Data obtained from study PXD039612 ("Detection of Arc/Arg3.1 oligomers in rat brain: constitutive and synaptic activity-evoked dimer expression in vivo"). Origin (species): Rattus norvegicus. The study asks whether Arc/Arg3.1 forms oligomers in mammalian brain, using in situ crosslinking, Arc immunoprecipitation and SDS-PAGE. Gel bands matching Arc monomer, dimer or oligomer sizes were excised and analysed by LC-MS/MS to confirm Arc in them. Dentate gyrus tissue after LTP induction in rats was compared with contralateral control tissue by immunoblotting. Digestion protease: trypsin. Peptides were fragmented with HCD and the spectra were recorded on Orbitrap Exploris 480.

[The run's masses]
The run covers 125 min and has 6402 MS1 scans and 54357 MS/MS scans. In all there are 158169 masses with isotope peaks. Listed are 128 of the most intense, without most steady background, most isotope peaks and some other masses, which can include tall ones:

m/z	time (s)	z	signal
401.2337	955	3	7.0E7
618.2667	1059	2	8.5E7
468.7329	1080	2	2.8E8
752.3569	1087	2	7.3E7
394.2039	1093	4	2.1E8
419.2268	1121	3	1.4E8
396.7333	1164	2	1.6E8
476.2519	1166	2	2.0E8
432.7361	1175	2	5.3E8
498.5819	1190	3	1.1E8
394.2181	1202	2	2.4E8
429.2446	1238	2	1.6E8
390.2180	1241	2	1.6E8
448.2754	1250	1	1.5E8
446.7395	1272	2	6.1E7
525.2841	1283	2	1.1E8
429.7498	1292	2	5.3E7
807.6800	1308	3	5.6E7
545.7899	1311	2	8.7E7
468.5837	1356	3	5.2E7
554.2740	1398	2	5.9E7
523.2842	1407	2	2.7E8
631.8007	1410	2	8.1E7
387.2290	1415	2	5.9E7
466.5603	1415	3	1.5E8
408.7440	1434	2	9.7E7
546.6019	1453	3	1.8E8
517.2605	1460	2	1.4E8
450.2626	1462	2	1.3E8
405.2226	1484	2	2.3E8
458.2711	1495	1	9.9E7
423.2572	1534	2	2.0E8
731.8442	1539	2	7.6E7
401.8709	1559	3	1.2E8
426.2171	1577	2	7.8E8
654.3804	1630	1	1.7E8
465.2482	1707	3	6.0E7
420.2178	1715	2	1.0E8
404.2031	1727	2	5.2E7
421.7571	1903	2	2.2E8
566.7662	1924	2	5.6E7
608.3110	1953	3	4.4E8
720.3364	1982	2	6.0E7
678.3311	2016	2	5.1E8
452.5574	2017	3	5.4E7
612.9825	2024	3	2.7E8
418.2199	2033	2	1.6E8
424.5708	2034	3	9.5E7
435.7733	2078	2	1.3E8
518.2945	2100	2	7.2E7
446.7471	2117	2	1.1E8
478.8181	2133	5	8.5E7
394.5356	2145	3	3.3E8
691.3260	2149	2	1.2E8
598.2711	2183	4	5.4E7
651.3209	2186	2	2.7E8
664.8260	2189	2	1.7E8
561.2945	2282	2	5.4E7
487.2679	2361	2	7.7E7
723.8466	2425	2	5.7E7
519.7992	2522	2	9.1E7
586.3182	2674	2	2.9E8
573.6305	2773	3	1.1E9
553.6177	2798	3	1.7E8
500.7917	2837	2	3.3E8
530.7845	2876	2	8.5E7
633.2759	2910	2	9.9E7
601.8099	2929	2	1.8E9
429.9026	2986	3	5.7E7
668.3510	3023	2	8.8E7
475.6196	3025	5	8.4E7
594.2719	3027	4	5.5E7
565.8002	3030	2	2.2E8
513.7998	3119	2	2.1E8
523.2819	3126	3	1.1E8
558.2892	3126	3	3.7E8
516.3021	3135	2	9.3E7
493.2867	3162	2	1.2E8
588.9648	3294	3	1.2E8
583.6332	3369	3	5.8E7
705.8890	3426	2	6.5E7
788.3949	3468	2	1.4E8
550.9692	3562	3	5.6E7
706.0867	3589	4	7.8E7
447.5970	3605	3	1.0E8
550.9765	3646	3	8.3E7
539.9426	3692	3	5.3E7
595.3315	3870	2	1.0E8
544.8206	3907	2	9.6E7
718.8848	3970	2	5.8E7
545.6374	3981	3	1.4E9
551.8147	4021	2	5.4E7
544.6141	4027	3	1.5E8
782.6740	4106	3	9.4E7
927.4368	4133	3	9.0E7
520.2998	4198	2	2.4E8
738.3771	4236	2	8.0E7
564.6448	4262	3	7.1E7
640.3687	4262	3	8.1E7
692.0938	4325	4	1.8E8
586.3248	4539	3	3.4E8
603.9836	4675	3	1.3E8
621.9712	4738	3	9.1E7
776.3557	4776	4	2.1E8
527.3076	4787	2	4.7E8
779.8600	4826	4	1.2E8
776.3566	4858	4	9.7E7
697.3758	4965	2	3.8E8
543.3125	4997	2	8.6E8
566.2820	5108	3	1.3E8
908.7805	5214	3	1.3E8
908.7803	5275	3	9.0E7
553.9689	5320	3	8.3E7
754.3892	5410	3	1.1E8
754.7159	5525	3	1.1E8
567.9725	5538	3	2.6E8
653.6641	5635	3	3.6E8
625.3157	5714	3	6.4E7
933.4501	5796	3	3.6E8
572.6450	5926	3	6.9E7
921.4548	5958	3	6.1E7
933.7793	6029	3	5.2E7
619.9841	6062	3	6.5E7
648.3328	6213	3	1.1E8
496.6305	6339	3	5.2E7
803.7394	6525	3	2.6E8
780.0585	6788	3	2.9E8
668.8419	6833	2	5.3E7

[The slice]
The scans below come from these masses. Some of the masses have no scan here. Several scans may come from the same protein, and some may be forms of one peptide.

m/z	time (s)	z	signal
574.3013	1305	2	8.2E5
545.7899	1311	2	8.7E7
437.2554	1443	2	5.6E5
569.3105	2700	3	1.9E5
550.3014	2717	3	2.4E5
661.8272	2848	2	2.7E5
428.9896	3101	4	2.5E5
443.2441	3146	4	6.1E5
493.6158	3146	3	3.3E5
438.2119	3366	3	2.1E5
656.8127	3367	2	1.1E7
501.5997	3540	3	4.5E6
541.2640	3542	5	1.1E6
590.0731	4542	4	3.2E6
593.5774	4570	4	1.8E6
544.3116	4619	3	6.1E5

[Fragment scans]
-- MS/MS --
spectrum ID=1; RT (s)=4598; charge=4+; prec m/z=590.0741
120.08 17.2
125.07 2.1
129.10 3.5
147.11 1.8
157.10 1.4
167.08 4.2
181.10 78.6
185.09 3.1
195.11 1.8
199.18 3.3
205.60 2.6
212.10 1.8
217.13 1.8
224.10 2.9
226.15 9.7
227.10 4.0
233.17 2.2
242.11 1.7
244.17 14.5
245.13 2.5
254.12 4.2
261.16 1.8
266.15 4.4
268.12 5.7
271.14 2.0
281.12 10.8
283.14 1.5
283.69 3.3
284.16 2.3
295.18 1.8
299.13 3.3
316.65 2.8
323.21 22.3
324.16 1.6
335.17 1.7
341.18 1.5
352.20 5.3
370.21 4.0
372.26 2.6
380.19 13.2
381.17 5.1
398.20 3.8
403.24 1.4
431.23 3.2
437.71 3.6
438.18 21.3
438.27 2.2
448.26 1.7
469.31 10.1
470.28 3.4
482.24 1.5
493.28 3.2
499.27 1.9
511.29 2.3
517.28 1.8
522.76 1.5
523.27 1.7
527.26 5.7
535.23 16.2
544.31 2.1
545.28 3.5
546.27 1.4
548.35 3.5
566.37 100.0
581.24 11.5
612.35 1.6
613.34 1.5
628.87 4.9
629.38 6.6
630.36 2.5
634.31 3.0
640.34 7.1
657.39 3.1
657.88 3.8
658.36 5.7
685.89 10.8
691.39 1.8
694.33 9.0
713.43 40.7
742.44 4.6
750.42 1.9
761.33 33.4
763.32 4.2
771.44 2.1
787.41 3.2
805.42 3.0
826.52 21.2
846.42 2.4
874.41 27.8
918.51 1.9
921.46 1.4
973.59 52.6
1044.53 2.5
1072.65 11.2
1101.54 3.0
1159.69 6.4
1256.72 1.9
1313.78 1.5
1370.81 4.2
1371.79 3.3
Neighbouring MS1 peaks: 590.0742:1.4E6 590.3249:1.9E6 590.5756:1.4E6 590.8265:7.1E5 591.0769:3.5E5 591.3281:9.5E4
Rank 1: HTMVIEYIGTIIRNEVANRK
Probability correct: 0.90
Source protein: [histone H3]-lysine(4) N-methyltransferase (Kmt2c, A0ABK0LYY3)
What each peak is: 874.41 b7, 685.89 y12^2, 742.44 y13^2, 1370.81 y12, 437.71 b7^2, 129.10 y1-18, 657.39 y11^2, 1044.53 b9, 630.36 y16^3, 846.42 a7, 147.11 y1, 523.27 b9^2 isotope, 522.76 b9^2, 1313.78 y11

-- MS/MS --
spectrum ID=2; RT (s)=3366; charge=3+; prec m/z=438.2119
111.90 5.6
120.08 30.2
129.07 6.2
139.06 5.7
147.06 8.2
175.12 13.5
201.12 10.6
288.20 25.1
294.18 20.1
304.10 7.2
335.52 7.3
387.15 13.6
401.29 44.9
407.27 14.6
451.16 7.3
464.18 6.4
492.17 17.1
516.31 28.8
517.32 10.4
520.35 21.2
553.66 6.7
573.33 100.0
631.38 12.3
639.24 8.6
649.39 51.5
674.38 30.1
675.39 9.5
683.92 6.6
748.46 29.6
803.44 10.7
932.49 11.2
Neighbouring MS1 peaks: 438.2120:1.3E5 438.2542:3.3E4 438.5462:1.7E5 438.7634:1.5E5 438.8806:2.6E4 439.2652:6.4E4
Rank 1: TTC[Carbamidomethyl]EFTGDILR
Probability correct: 0.99
Source protein: a variant or close relative of V-type proton ATPase subunit B, brain isoform (Atp6v1b2, P62815)
What each peak is: 573.33 y5, 401.29 y3, 120.08 imm F, 674.38 y6, 516.31 y4, 288.20 y2, 492.17 b4, 175.12 y1, 932.49 y8-18, 803.44 y7-18, 639.24 b5, 464.18 a4

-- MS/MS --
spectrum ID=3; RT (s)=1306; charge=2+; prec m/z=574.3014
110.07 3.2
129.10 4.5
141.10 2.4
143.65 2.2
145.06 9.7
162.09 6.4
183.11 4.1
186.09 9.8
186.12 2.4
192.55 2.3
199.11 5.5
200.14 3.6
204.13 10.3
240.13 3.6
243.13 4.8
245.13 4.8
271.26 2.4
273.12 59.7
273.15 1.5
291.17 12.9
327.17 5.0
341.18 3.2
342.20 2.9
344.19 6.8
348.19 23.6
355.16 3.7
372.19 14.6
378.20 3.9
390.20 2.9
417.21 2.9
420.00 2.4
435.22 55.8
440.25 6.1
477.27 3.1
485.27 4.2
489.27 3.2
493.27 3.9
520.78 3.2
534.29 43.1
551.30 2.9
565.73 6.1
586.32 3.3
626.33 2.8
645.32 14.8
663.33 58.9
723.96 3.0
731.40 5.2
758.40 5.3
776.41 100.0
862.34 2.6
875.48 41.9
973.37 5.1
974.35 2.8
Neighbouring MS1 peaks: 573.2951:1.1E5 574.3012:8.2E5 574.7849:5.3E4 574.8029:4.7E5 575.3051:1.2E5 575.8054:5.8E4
Rank 1: unknown

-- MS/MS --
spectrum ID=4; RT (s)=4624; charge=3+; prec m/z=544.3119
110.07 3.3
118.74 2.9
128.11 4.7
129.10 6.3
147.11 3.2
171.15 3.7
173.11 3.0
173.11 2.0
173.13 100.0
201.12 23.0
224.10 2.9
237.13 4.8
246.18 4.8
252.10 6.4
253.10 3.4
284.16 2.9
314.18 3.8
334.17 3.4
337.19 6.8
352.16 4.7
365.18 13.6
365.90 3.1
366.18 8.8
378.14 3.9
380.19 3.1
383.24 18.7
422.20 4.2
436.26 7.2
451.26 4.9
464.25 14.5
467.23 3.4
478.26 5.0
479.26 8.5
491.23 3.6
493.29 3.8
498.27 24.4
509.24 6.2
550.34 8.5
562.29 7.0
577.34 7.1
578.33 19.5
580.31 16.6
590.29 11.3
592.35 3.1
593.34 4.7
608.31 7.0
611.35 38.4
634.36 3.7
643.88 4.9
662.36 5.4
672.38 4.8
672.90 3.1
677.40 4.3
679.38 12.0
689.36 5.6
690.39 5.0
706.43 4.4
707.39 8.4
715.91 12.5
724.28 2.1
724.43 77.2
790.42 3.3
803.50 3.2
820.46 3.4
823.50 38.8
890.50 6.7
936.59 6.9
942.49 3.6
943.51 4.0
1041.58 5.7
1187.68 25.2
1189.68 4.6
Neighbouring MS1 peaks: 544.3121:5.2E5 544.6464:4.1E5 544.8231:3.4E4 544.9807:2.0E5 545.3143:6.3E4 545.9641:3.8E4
Rank 1: TVSGVN[Ammonia-loss]GPLVILDHVK
Probability correct: 0.70
Source protein: V-type proton ATPase subunit B, brain isoform (Atp6v1b2, P62815), if the peptide is right
What each peak is: 173.13 a2, 724.43 y6, 823.50 y7, 611.35 y5, 1187.68 y11, 498.27 y4, 201.12 b2, 383.24 y3, 365.18 internal-N[Ammonia-loss]GPL, 715.91 y14^2, 366.18 internal-LDH, 479.26 internal-ILDH, 707.39 y14-17^2, 936.59 y8, 252.10 internal-N[Ammonia-loss]GP, 129.10 y1-18, 643.88 y12^2, 237.13 internal-HV, 672.38 y13^2, 246.18 y2, 352.16 internal-DHV, 593.34 y5-18, 706.43 y6-18, 253.10 internal-DH, 790.42 b9-18, 110.07 imm H, 147.11 y1

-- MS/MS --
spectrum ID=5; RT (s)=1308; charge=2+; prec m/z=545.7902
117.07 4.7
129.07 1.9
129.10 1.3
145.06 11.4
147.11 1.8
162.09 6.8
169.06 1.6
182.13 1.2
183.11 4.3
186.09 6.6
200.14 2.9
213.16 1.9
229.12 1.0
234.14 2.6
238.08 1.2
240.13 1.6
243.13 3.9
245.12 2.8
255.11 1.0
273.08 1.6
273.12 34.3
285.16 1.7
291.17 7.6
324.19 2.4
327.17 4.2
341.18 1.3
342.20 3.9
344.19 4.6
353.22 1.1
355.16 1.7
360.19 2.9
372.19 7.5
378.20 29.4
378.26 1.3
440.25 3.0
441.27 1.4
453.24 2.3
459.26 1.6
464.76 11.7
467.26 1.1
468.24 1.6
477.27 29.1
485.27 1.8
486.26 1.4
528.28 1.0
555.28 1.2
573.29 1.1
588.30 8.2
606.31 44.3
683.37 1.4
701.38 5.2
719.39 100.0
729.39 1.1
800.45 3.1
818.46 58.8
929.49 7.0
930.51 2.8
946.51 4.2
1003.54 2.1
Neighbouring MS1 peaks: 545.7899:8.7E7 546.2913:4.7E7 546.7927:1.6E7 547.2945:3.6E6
Rank 1: SGQVLEVSGSK
Probability correct: 0.99
Source protein: V-type proton ATPase subunit B, brain isoform (Atp6v1b2, P62815)
What each peak is: 719.39 y7, 818.46 y8, 606.31 y6, 273.12 b3, 378.20 y4, 477.27 y5, 464.76 y9-18^2, 145.06 b2, 588.30 y6-18, 291.17 y3, 372.19 b4, 929.49 y9-17, 186.09 internal-GQ, 701.38 y7-18, 117.07 a2, 344.19 a4, 946.51 y9, 342.20 internal-VLE, 243.13 internal-LE, 800.45 y8-18, 360.19 y4-18, 245.12 a3, 234.14 y2, 324.19 internal-VLE-18, 1003.54 y10, 213.16 internal-VL, 147.11 y1, 485.27 b5, 355.16 b4-17, 285.16 internal-GQV, 459.26 y5-18, 468.24 b5-17, 129.10 y1-18, 467.26 b5-18, 255.11 b3-18, 229.12 internal-EV

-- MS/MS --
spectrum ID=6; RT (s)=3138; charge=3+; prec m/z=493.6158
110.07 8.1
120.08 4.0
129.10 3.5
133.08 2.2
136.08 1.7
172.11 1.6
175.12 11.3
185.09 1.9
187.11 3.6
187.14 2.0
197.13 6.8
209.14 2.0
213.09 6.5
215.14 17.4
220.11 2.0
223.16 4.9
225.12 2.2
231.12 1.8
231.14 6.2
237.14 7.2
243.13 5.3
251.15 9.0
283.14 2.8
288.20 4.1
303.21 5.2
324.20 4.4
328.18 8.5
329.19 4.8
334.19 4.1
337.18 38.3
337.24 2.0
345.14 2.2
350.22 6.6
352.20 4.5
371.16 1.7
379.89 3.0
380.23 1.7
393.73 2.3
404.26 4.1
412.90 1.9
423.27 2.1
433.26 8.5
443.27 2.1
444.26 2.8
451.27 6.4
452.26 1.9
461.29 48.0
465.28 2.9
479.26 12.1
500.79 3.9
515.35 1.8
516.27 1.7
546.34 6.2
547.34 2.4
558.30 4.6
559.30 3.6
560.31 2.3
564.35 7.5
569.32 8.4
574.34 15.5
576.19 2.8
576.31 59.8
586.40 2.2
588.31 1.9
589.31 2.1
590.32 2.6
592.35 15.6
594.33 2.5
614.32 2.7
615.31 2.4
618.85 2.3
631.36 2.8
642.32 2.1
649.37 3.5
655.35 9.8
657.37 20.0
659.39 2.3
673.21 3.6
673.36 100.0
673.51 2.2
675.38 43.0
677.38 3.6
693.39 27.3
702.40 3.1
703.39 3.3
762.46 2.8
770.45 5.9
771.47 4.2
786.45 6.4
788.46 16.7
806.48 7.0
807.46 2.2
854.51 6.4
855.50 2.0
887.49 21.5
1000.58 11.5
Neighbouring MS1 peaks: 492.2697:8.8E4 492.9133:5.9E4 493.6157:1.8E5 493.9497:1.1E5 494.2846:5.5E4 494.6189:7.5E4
Rank 1: EIVHLTLPDGTKR
Probability correct: 0.99
Source protein: V-type proton ATPase subunit B, brain isoform (Atp6v1b2, P62815)
What each peak is: 673.36 y6, 576.31 y5, 461.29 y4, 675.38 b6-18, 337.18 y6^2, 693.39 b6, 887.49 y8, 215.14 a2, 788.46 b7-18, 592.35 b5, 574.34 b5-18, 479.26 b4, 1000.58 y9, 175.12 y1, 655.35 y6-18, 251.15 internal-HL, 328.18 y6-18^2, 569.32 y10^2, 110.07 imm H, 564.35 a5, 237.14 internal-VH, 806.48 b7, 350.22 internal-IVH, 213.09 internal-PD, 451.27 a4, 786.45 y7, 231.14 y4^2, 243.13 b2, 303.21 y2, 223.16 internal-HL-28, 558.30 y5-18, 352.20 internal-HLT, 334.19 internal-HLT-18, 404.26 y3, 500.79 y9^2, 379.89 y10^3, 465.28 internal-HLTL, 444.26 y8^2, 560.31 y10-18^2, 618.85 y11^2, 393.73 y7^2, 225.12 b2-18, 443.27 y4-18, 209.14 internal-VH-28, 185.09 internal-PD-28, 452.26 b8^2, 371.16 internal-PDGT

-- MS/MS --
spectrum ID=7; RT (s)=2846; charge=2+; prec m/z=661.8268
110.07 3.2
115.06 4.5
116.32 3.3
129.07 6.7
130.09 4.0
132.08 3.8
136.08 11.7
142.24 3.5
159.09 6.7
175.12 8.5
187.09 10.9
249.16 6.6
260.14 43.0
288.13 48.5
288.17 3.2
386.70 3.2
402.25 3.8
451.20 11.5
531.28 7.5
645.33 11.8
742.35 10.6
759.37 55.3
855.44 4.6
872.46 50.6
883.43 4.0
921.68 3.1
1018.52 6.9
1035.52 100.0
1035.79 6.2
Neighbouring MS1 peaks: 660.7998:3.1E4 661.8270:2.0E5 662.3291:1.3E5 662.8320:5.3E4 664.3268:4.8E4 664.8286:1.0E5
Rank 1: none found

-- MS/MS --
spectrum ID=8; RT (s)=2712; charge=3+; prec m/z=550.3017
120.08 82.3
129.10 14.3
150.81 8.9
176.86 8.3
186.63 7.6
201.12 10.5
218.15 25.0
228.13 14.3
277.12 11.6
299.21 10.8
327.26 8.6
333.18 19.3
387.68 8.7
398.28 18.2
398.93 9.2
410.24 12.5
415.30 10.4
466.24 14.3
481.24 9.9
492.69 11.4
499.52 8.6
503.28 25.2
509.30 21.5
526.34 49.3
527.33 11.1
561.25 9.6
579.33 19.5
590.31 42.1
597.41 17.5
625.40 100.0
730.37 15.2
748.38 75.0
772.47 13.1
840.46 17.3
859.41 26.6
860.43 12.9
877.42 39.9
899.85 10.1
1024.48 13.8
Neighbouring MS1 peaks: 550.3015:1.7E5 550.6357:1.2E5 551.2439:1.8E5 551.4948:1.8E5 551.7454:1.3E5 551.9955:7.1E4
Rank 1: KAVVQVFEGTSGIDAK
Probability correct: 0.99
Source protein: V-type proton ATPase subunit B, brain isoform (Atp6v1b2, P62815)
What each peak is: 625.40 b6, 120.08 imm F, 748.38 y8, 526.34 b5, 590.31 y6, 877.42 y9, 859.41 y9-18, 503.28 y5, 218.15 y2, 509.30 b5-17, 333.18 y3, 398.28 b4, 597.41 a6, 730.37 y8-18, 228.13 internal-VQ, 129.10 y1-18, 1024.48 y10, 772.47 b7, 277.12 internal-FE, 299.21 b3, 201.12 y2-17

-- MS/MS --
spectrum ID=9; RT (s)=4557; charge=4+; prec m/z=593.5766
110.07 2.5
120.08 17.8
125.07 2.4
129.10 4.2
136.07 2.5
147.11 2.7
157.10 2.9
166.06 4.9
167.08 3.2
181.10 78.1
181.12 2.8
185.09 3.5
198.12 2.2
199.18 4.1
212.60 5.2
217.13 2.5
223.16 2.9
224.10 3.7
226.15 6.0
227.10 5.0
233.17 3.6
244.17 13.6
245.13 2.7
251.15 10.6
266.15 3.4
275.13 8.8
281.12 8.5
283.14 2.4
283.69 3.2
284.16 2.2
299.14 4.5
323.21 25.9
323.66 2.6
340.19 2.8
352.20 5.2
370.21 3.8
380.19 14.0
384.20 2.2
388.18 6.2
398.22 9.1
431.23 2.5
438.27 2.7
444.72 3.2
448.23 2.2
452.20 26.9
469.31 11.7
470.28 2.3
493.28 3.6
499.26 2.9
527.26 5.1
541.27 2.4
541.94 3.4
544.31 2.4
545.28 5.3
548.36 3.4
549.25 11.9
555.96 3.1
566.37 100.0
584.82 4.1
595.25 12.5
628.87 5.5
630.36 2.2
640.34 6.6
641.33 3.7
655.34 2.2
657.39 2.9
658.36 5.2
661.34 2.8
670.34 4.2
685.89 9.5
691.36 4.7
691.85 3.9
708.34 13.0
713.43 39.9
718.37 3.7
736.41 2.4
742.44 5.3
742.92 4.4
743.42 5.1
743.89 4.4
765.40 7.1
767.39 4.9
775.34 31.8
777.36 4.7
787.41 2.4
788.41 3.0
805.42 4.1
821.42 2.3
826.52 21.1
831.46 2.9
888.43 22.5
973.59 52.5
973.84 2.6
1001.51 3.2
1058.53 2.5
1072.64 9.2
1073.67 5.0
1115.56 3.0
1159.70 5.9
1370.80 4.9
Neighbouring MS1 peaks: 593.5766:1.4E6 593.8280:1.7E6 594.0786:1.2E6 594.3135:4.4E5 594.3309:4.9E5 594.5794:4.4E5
Rank 1: no peptide assigned

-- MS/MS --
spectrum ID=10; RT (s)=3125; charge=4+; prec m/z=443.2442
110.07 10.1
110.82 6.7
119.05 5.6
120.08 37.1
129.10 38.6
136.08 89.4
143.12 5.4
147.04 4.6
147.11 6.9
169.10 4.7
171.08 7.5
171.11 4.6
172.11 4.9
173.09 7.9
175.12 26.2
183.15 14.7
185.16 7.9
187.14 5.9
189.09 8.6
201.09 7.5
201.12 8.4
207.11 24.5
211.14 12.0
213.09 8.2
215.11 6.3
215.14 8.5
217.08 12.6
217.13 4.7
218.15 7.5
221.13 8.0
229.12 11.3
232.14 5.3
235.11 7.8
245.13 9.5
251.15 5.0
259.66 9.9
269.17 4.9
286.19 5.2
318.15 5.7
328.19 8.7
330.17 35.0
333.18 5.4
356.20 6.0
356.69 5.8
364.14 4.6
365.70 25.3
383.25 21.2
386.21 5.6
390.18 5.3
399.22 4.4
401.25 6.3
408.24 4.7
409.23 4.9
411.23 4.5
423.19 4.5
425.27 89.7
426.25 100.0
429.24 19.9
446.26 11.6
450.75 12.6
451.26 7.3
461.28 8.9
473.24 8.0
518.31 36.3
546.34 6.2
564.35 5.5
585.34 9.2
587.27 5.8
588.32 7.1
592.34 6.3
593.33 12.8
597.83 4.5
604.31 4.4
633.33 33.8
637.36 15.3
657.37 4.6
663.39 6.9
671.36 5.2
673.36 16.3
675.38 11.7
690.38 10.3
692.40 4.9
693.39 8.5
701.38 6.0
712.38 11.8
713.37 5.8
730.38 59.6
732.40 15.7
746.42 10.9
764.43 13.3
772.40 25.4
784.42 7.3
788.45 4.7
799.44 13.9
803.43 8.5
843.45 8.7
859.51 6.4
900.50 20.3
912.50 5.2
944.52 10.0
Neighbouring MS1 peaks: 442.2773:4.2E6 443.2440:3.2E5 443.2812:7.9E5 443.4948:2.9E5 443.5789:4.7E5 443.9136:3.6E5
Rank 1: YAEIVHLTLPDGTK[Carbamidomethyl]R
Probability correct: 0.70
Source protein: V-type proton ATPase subunit B, brain isoform (Atp6v1b2, P62815), if the peptide is right
What each peak is: 136.08 imm Y, 730.38 y6, 518.31 y4, 633.33 y5, 175.12 y1, 365.70 y6^2, 207.11 a2, 712.38 y6-18, 110.07 imm H, 944.52 y8, 259.66 y4^2, 461.28 y3, 843.45 y7, 235.11 b2, 451.26 internal-VHLT, 356.69 y6-18^2, 713.37 b6, 172.11 y2-17^2, 364.14 b3, 597.83 y10^2

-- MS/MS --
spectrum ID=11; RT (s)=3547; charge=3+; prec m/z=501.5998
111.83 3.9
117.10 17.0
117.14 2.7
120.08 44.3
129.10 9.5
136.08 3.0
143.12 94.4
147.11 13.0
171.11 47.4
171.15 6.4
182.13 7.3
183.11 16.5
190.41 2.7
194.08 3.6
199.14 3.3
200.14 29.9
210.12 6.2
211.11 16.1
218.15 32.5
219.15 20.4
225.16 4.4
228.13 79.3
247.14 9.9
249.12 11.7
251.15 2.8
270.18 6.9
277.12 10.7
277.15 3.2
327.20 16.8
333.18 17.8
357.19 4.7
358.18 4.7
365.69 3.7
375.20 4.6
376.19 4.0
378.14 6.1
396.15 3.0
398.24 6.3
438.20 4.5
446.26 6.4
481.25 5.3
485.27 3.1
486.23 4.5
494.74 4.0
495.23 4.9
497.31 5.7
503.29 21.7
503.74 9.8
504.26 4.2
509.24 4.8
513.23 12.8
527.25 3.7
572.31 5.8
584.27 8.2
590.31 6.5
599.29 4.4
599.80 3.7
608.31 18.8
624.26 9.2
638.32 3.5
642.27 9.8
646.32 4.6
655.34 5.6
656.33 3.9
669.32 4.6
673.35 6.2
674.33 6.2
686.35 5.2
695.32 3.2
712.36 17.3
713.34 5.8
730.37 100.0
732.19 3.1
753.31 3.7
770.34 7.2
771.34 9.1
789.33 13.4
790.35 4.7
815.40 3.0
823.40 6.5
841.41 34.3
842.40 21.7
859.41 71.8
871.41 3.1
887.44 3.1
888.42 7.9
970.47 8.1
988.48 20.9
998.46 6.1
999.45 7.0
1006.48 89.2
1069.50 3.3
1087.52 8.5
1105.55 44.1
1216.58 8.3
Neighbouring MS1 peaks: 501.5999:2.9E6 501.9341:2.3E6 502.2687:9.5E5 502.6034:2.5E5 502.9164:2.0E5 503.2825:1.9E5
Against scan 8, this peptide measures about 146.11 Da lighter. The peaks in common include scan 8's y2, y3, y5 and y6.
Rank 1: AVVQVFEGT[Dehydrated]SGIDAK
Probability correct: 0.80
Lower-ranked matches: AVVQVFEGTS[Dehydrated]GIDAK (confidence 0.05)
The peaks do not settle the modification site.
Source protein: V-type proton ATPase subunit B, brain isoform (Atp6v1b2, P62815)
What each peak is for the first candidate: 730.37 y8, 143.12 a2, 1006.48 y10, 228.13 internal-VQ, 859.41 y9, 171.11 b2, 120.08 imm F, 1105.55 y11, 841.41 y9-18, 218.15 y2, 200.14 y2-18, 503.29 y5, 842.40 y9-17, 988.48 y10-18, 219.15 internal-VF-28, 608.31 y12-18^2, 333.18 y3, 712.36 y8-18, 327.20 internal-VVQ, 147.11 y1, 249.12 internal-FE-28, 277.12 internal-FE, 247.14 internal-VF, 503.74 y10^2, 129.10 y1-18, 1216.58 y12-17, 270.18 b3, 590.31 y6, 171.15 internal-VV-28, 446.26 y4, 398.24 b4, 673.35 y7, 713.34 y8-17, 572.31 y6-18, 497.31 b5, 655.34 y7-18, 358.18 internal-VFE-18, 375.20 internal-QVF, 494.74 y10-18^2, 376.19 internal-VFE, 656.33 y7-17, 365.69 y8^2, 199.14 internal-VV, 485.27 y5-18

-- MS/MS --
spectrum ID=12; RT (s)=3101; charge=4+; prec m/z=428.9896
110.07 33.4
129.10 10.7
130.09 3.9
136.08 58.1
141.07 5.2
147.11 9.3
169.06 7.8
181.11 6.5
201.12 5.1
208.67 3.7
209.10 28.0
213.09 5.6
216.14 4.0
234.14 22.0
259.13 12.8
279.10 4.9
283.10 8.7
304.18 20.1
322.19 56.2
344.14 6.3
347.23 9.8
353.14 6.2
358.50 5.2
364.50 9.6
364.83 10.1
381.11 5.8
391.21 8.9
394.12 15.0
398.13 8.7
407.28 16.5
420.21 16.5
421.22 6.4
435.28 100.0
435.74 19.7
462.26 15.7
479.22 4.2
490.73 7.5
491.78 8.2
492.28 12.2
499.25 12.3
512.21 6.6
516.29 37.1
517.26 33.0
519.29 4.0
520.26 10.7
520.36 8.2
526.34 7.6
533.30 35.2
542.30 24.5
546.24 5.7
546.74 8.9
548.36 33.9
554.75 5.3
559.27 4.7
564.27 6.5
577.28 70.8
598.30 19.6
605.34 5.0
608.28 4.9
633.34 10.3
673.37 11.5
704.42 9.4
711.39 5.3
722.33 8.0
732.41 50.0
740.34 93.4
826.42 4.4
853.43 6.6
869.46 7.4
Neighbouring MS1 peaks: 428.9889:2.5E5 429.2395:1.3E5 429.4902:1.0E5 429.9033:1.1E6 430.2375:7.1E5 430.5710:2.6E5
Rank 1: RYAEIVHLTLPDGTK
Probability correct: 0.99
Source protein: V-type proton ATPase subunit B, brain isoform (Atp6v1b2, P62815)
What each peak is: 136.08 imm Y, 732.41 b6, 533.30 b9-18^2, 110.07 imm H, 517.26 y5, 542.30 b9^2, 420.21 y4, 259.13 y5^2, 499.25 y5-18, 129.10 y1-18, 520.26 b4, 633.34 b5, 147.11 y1, 391.21 b3, 491.78 b8^2, 869.46 b7, 605.34 a5, 130.09 y1-17

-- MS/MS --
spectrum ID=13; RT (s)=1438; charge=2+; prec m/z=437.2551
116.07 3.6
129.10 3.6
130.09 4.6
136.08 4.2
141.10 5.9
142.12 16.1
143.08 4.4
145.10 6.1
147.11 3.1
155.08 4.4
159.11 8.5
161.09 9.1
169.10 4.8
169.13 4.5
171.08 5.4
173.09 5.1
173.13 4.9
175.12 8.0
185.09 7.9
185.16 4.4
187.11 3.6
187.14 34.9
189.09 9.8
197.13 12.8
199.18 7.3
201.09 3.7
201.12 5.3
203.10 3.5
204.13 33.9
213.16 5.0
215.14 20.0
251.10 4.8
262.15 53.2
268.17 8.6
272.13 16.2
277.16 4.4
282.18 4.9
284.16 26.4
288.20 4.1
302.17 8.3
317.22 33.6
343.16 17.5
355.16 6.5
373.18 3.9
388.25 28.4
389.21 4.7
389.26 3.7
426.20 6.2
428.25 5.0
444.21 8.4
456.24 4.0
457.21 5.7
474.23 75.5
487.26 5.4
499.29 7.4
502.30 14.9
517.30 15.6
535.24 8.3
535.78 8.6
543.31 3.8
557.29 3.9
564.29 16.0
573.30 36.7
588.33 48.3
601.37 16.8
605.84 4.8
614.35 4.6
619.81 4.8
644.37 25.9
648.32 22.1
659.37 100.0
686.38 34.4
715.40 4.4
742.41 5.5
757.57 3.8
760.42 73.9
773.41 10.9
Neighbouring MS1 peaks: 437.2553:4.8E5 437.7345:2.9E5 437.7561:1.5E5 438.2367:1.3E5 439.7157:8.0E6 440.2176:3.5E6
Rank 1: no reliable match
Some peaks fit a peptide that may have been co-isolated: TSLVPDSR, charge 2, m/z 437.73; its peaks: 175.12 y1, 189.09 b2, 262.15 y2, 302.17 b3, 474.23 y4, 573.30 y5, 686.38 y6, 773.41 y7

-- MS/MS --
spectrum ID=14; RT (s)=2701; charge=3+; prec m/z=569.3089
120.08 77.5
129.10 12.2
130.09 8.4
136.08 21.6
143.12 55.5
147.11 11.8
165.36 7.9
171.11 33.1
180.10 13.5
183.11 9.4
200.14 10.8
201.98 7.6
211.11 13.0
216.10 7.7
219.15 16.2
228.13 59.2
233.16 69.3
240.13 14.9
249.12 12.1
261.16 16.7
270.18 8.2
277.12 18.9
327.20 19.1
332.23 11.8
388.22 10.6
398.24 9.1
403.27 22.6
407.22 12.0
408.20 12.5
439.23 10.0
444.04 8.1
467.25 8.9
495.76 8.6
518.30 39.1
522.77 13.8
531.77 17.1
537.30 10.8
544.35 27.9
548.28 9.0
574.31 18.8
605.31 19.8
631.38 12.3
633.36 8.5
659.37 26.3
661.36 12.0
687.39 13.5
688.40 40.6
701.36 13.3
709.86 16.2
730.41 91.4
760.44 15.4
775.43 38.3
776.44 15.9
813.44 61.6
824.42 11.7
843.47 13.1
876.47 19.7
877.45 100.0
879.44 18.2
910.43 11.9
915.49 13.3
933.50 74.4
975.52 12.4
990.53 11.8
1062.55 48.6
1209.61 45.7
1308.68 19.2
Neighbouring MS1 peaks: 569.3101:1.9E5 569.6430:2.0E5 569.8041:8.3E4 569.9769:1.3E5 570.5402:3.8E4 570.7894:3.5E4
Rank 1: AVVQVFEGTSGIDAK[Carbamidomethyl]K
Probability correct: 0.90
Source protein: V-type proton ATPase subunit B, brain isoform (Atp6v1b2, P62815)
What each peak is: 120.08 imm F, 933.50 y9, 228.13 internal-VQ, 143.12 a2, 1062.55 y10, 1209.61 y11, 688.40 y6, 518.30 y4, 775.43 y7, 171.11 b2, 403.27 y3, 605.31 y11^2, 876.47 y8, 1308.68 y12, 327.20 internal-VVQ, 277.12 internal-FE, 531.77 y10^2, 709.86 y13-18^2, 522.77 y10-18^2, 915.49 y9-18, 631.38 y5, 129.10 y1-18, 249.12 internal-FE-28, 147.11 y1, 332.23 y2, 200.14 internal-VQ-28, 388.22 y7^2, 398.24 b4, 467.25 y9^2, 130.09 y1-17, 270.18 b3

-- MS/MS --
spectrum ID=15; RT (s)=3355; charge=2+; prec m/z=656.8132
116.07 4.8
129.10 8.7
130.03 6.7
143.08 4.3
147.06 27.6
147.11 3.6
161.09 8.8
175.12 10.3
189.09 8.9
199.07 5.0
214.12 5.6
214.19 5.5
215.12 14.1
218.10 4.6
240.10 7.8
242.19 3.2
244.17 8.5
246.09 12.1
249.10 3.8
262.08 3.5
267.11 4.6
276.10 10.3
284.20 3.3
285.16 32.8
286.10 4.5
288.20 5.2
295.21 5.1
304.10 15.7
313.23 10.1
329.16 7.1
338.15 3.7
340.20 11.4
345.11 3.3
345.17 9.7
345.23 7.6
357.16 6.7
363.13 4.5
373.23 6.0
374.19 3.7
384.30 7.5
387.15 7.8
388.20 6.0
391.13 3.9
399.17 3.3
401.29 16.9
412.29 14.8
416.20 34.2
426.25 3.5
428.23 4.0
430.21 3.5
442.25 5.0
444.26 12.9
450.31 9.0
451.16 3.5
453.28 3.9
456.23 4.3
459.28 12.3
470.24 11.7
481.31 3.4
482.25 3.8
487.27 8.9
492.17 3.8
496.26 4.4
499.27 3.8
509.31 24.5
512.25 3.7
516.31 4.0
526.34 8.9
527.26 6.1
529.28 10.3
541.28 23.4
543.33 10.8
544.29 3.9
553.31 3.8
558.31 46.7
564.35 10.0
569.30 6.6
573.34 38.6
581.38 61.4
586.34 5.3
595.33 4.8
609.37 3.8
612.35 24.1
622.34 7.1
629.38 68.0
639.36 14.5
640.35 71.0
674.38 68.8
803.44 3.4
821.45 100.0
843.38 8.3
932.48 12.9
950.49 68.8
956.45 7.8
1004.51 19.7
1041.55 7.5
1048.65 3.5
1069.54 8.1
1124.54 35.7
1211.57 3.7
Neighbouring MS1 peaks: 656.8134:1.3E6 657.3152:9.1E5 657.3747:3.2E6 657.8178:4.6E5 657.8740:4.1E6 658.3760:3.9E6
Same neutral mass as scan 2, at another charge and at about the same time. Shared peaks include that scan's b4, y1, y2, y3, y4, y5 and y6.
Rank 1: TTC[Carbamidomethyl]EFTGDILR
Probability correct: 0.99
Source protein: a variant or close relative of V-type proton ATPase subunit B, brain isoform (Atp6v1b2, P62815)
What each peak is: 821.45 y7, 950.49 y8, 674.38 y6, 573.34 y5, 401.29 y3, 932.48 y8-18, 175.12 y1, 288.20 y2, 363.13 b3, 516.31 y4, 391.13 internal-TC[Carbamidomethyl]E, 492.17 b4, 1211.57 y10, 803.44 y7-18

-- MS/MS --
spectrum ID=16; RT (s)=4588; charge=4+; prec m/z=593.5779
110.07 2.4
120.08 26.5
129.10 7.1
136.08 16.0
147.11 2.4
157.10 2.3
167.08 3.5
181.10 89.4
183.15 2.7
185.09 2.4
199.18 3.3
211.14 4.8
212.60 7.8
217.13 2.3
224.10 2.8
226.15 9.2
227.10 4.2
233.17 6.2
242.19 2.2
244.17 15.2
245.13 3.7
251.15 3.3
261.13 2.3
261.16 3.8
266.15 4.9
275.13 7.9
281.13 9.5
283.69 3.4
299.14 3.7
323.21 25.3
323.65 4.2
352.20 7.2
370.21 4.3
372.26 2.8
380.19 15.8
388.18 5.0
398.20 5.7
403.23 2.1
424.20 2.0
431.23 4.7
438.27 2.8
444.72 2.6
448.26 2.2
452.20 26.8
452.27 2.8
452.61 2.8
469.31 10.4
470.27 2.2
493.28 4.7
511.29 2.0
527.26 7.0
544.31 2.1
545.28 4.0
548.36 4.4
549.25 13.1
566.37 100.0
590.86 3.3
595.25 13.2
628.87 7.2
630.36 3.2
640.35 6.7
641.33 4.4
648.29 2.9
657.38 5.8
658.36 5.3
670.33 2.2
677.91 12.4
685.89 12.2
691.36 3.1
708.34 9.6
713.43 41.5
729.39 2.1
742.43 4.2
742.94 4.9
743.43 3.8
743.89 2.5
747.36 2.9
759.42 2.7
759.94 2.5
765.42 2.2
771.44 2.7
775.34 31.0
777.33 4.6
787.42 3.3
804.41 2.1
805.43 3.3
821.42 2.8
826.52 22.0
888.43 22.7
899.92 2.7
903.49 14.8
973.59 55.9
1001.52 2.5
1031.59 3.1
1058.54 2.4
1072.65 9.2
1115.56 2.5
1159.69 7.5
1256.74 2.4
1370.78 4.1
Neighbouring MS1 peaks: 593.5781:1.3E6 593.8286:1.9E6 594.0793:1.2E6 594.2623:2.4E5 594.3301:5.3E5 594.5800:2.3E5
Rank 1: HTMVIE[Methyl]YIGTIIRNEVANRK
Probability correct: 0.35
Source protein: [histone H3]-lysine(4) N-methyltransferase (Kmt2c, A0ABK0LYY3), if the peptide is right
What each peak is: 888.43 b7, 136.08 imm Y, 685.89 y12^2, 129.10 y1-18, 657.38 y11^2, 742.94 y13^2 isotope, 742.43 y13^2, 1370.78 y12, 771.44 b13^2, 444.72 b7^2, 1001.52 b8, 147.11 y1, 110.07 imm H, 1058.54 b9

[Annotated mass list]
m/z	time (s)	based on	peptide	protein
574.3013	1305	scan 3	unknown	-
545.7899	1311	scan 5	SGQVLEVSGSK	Atp6v1b2
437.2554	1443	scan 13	unknown	-
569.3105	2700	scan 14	AVVQVFEGTSGIDAK[Carbamidomethyl]K	Atp6v1b2
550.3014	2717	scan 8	KAVVQVFEGTSGIDAK	Atp6v1b2
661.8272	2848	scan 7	unknown	-
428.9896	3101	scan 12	RYAEIVHLTLPDGTK	Atp6v1b2
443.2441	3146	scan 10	YAEIVHLTLPDGTK[Carbamidomethyl]R (uncertain)	Atp6v1b2, if the peptide is right
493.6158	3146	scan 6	EIVHLTLPDGTKR	Atp6v1b2
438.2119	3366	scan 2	TTC[Carbamidomethyl]EFTGDILR	a variant or close relative of Atp6v1b2
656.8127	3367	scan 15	TTC[Carbamidomethyl]EFTGDILR	a variant or close relative of Atp6v1b2
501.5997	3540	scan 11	AVVQVFEGT[Dehydrated]SGIDAK (site uncertain)	Atp6v1b2
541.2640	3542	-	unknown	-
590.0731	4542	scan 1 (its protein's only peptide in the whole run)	HTMVIEYIGTIIRNEVANRK	Kmt2c (rests on one peptide)
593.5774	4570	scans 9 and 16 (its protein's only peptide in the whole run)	HTMVIE[Methyl]YIGTIIRNEVANRK (only a guess)	Kmt2c, if the peptide is right (rests on one peptide)
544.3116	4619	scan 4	TVSGVN[Ammonia-loss]GPLVILDHVK (uncertain)	Atp6v1b2, if the peptide is right

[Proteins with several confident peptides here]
- Scans 2, 5, 6, 8, 11, 12, 14 and 15: 7 peptides of V-type proton ATPase subunit B, brain isoform (Atp6v1b2, P62815) or of its close relatives. Scans 4 and 10 may belong here too.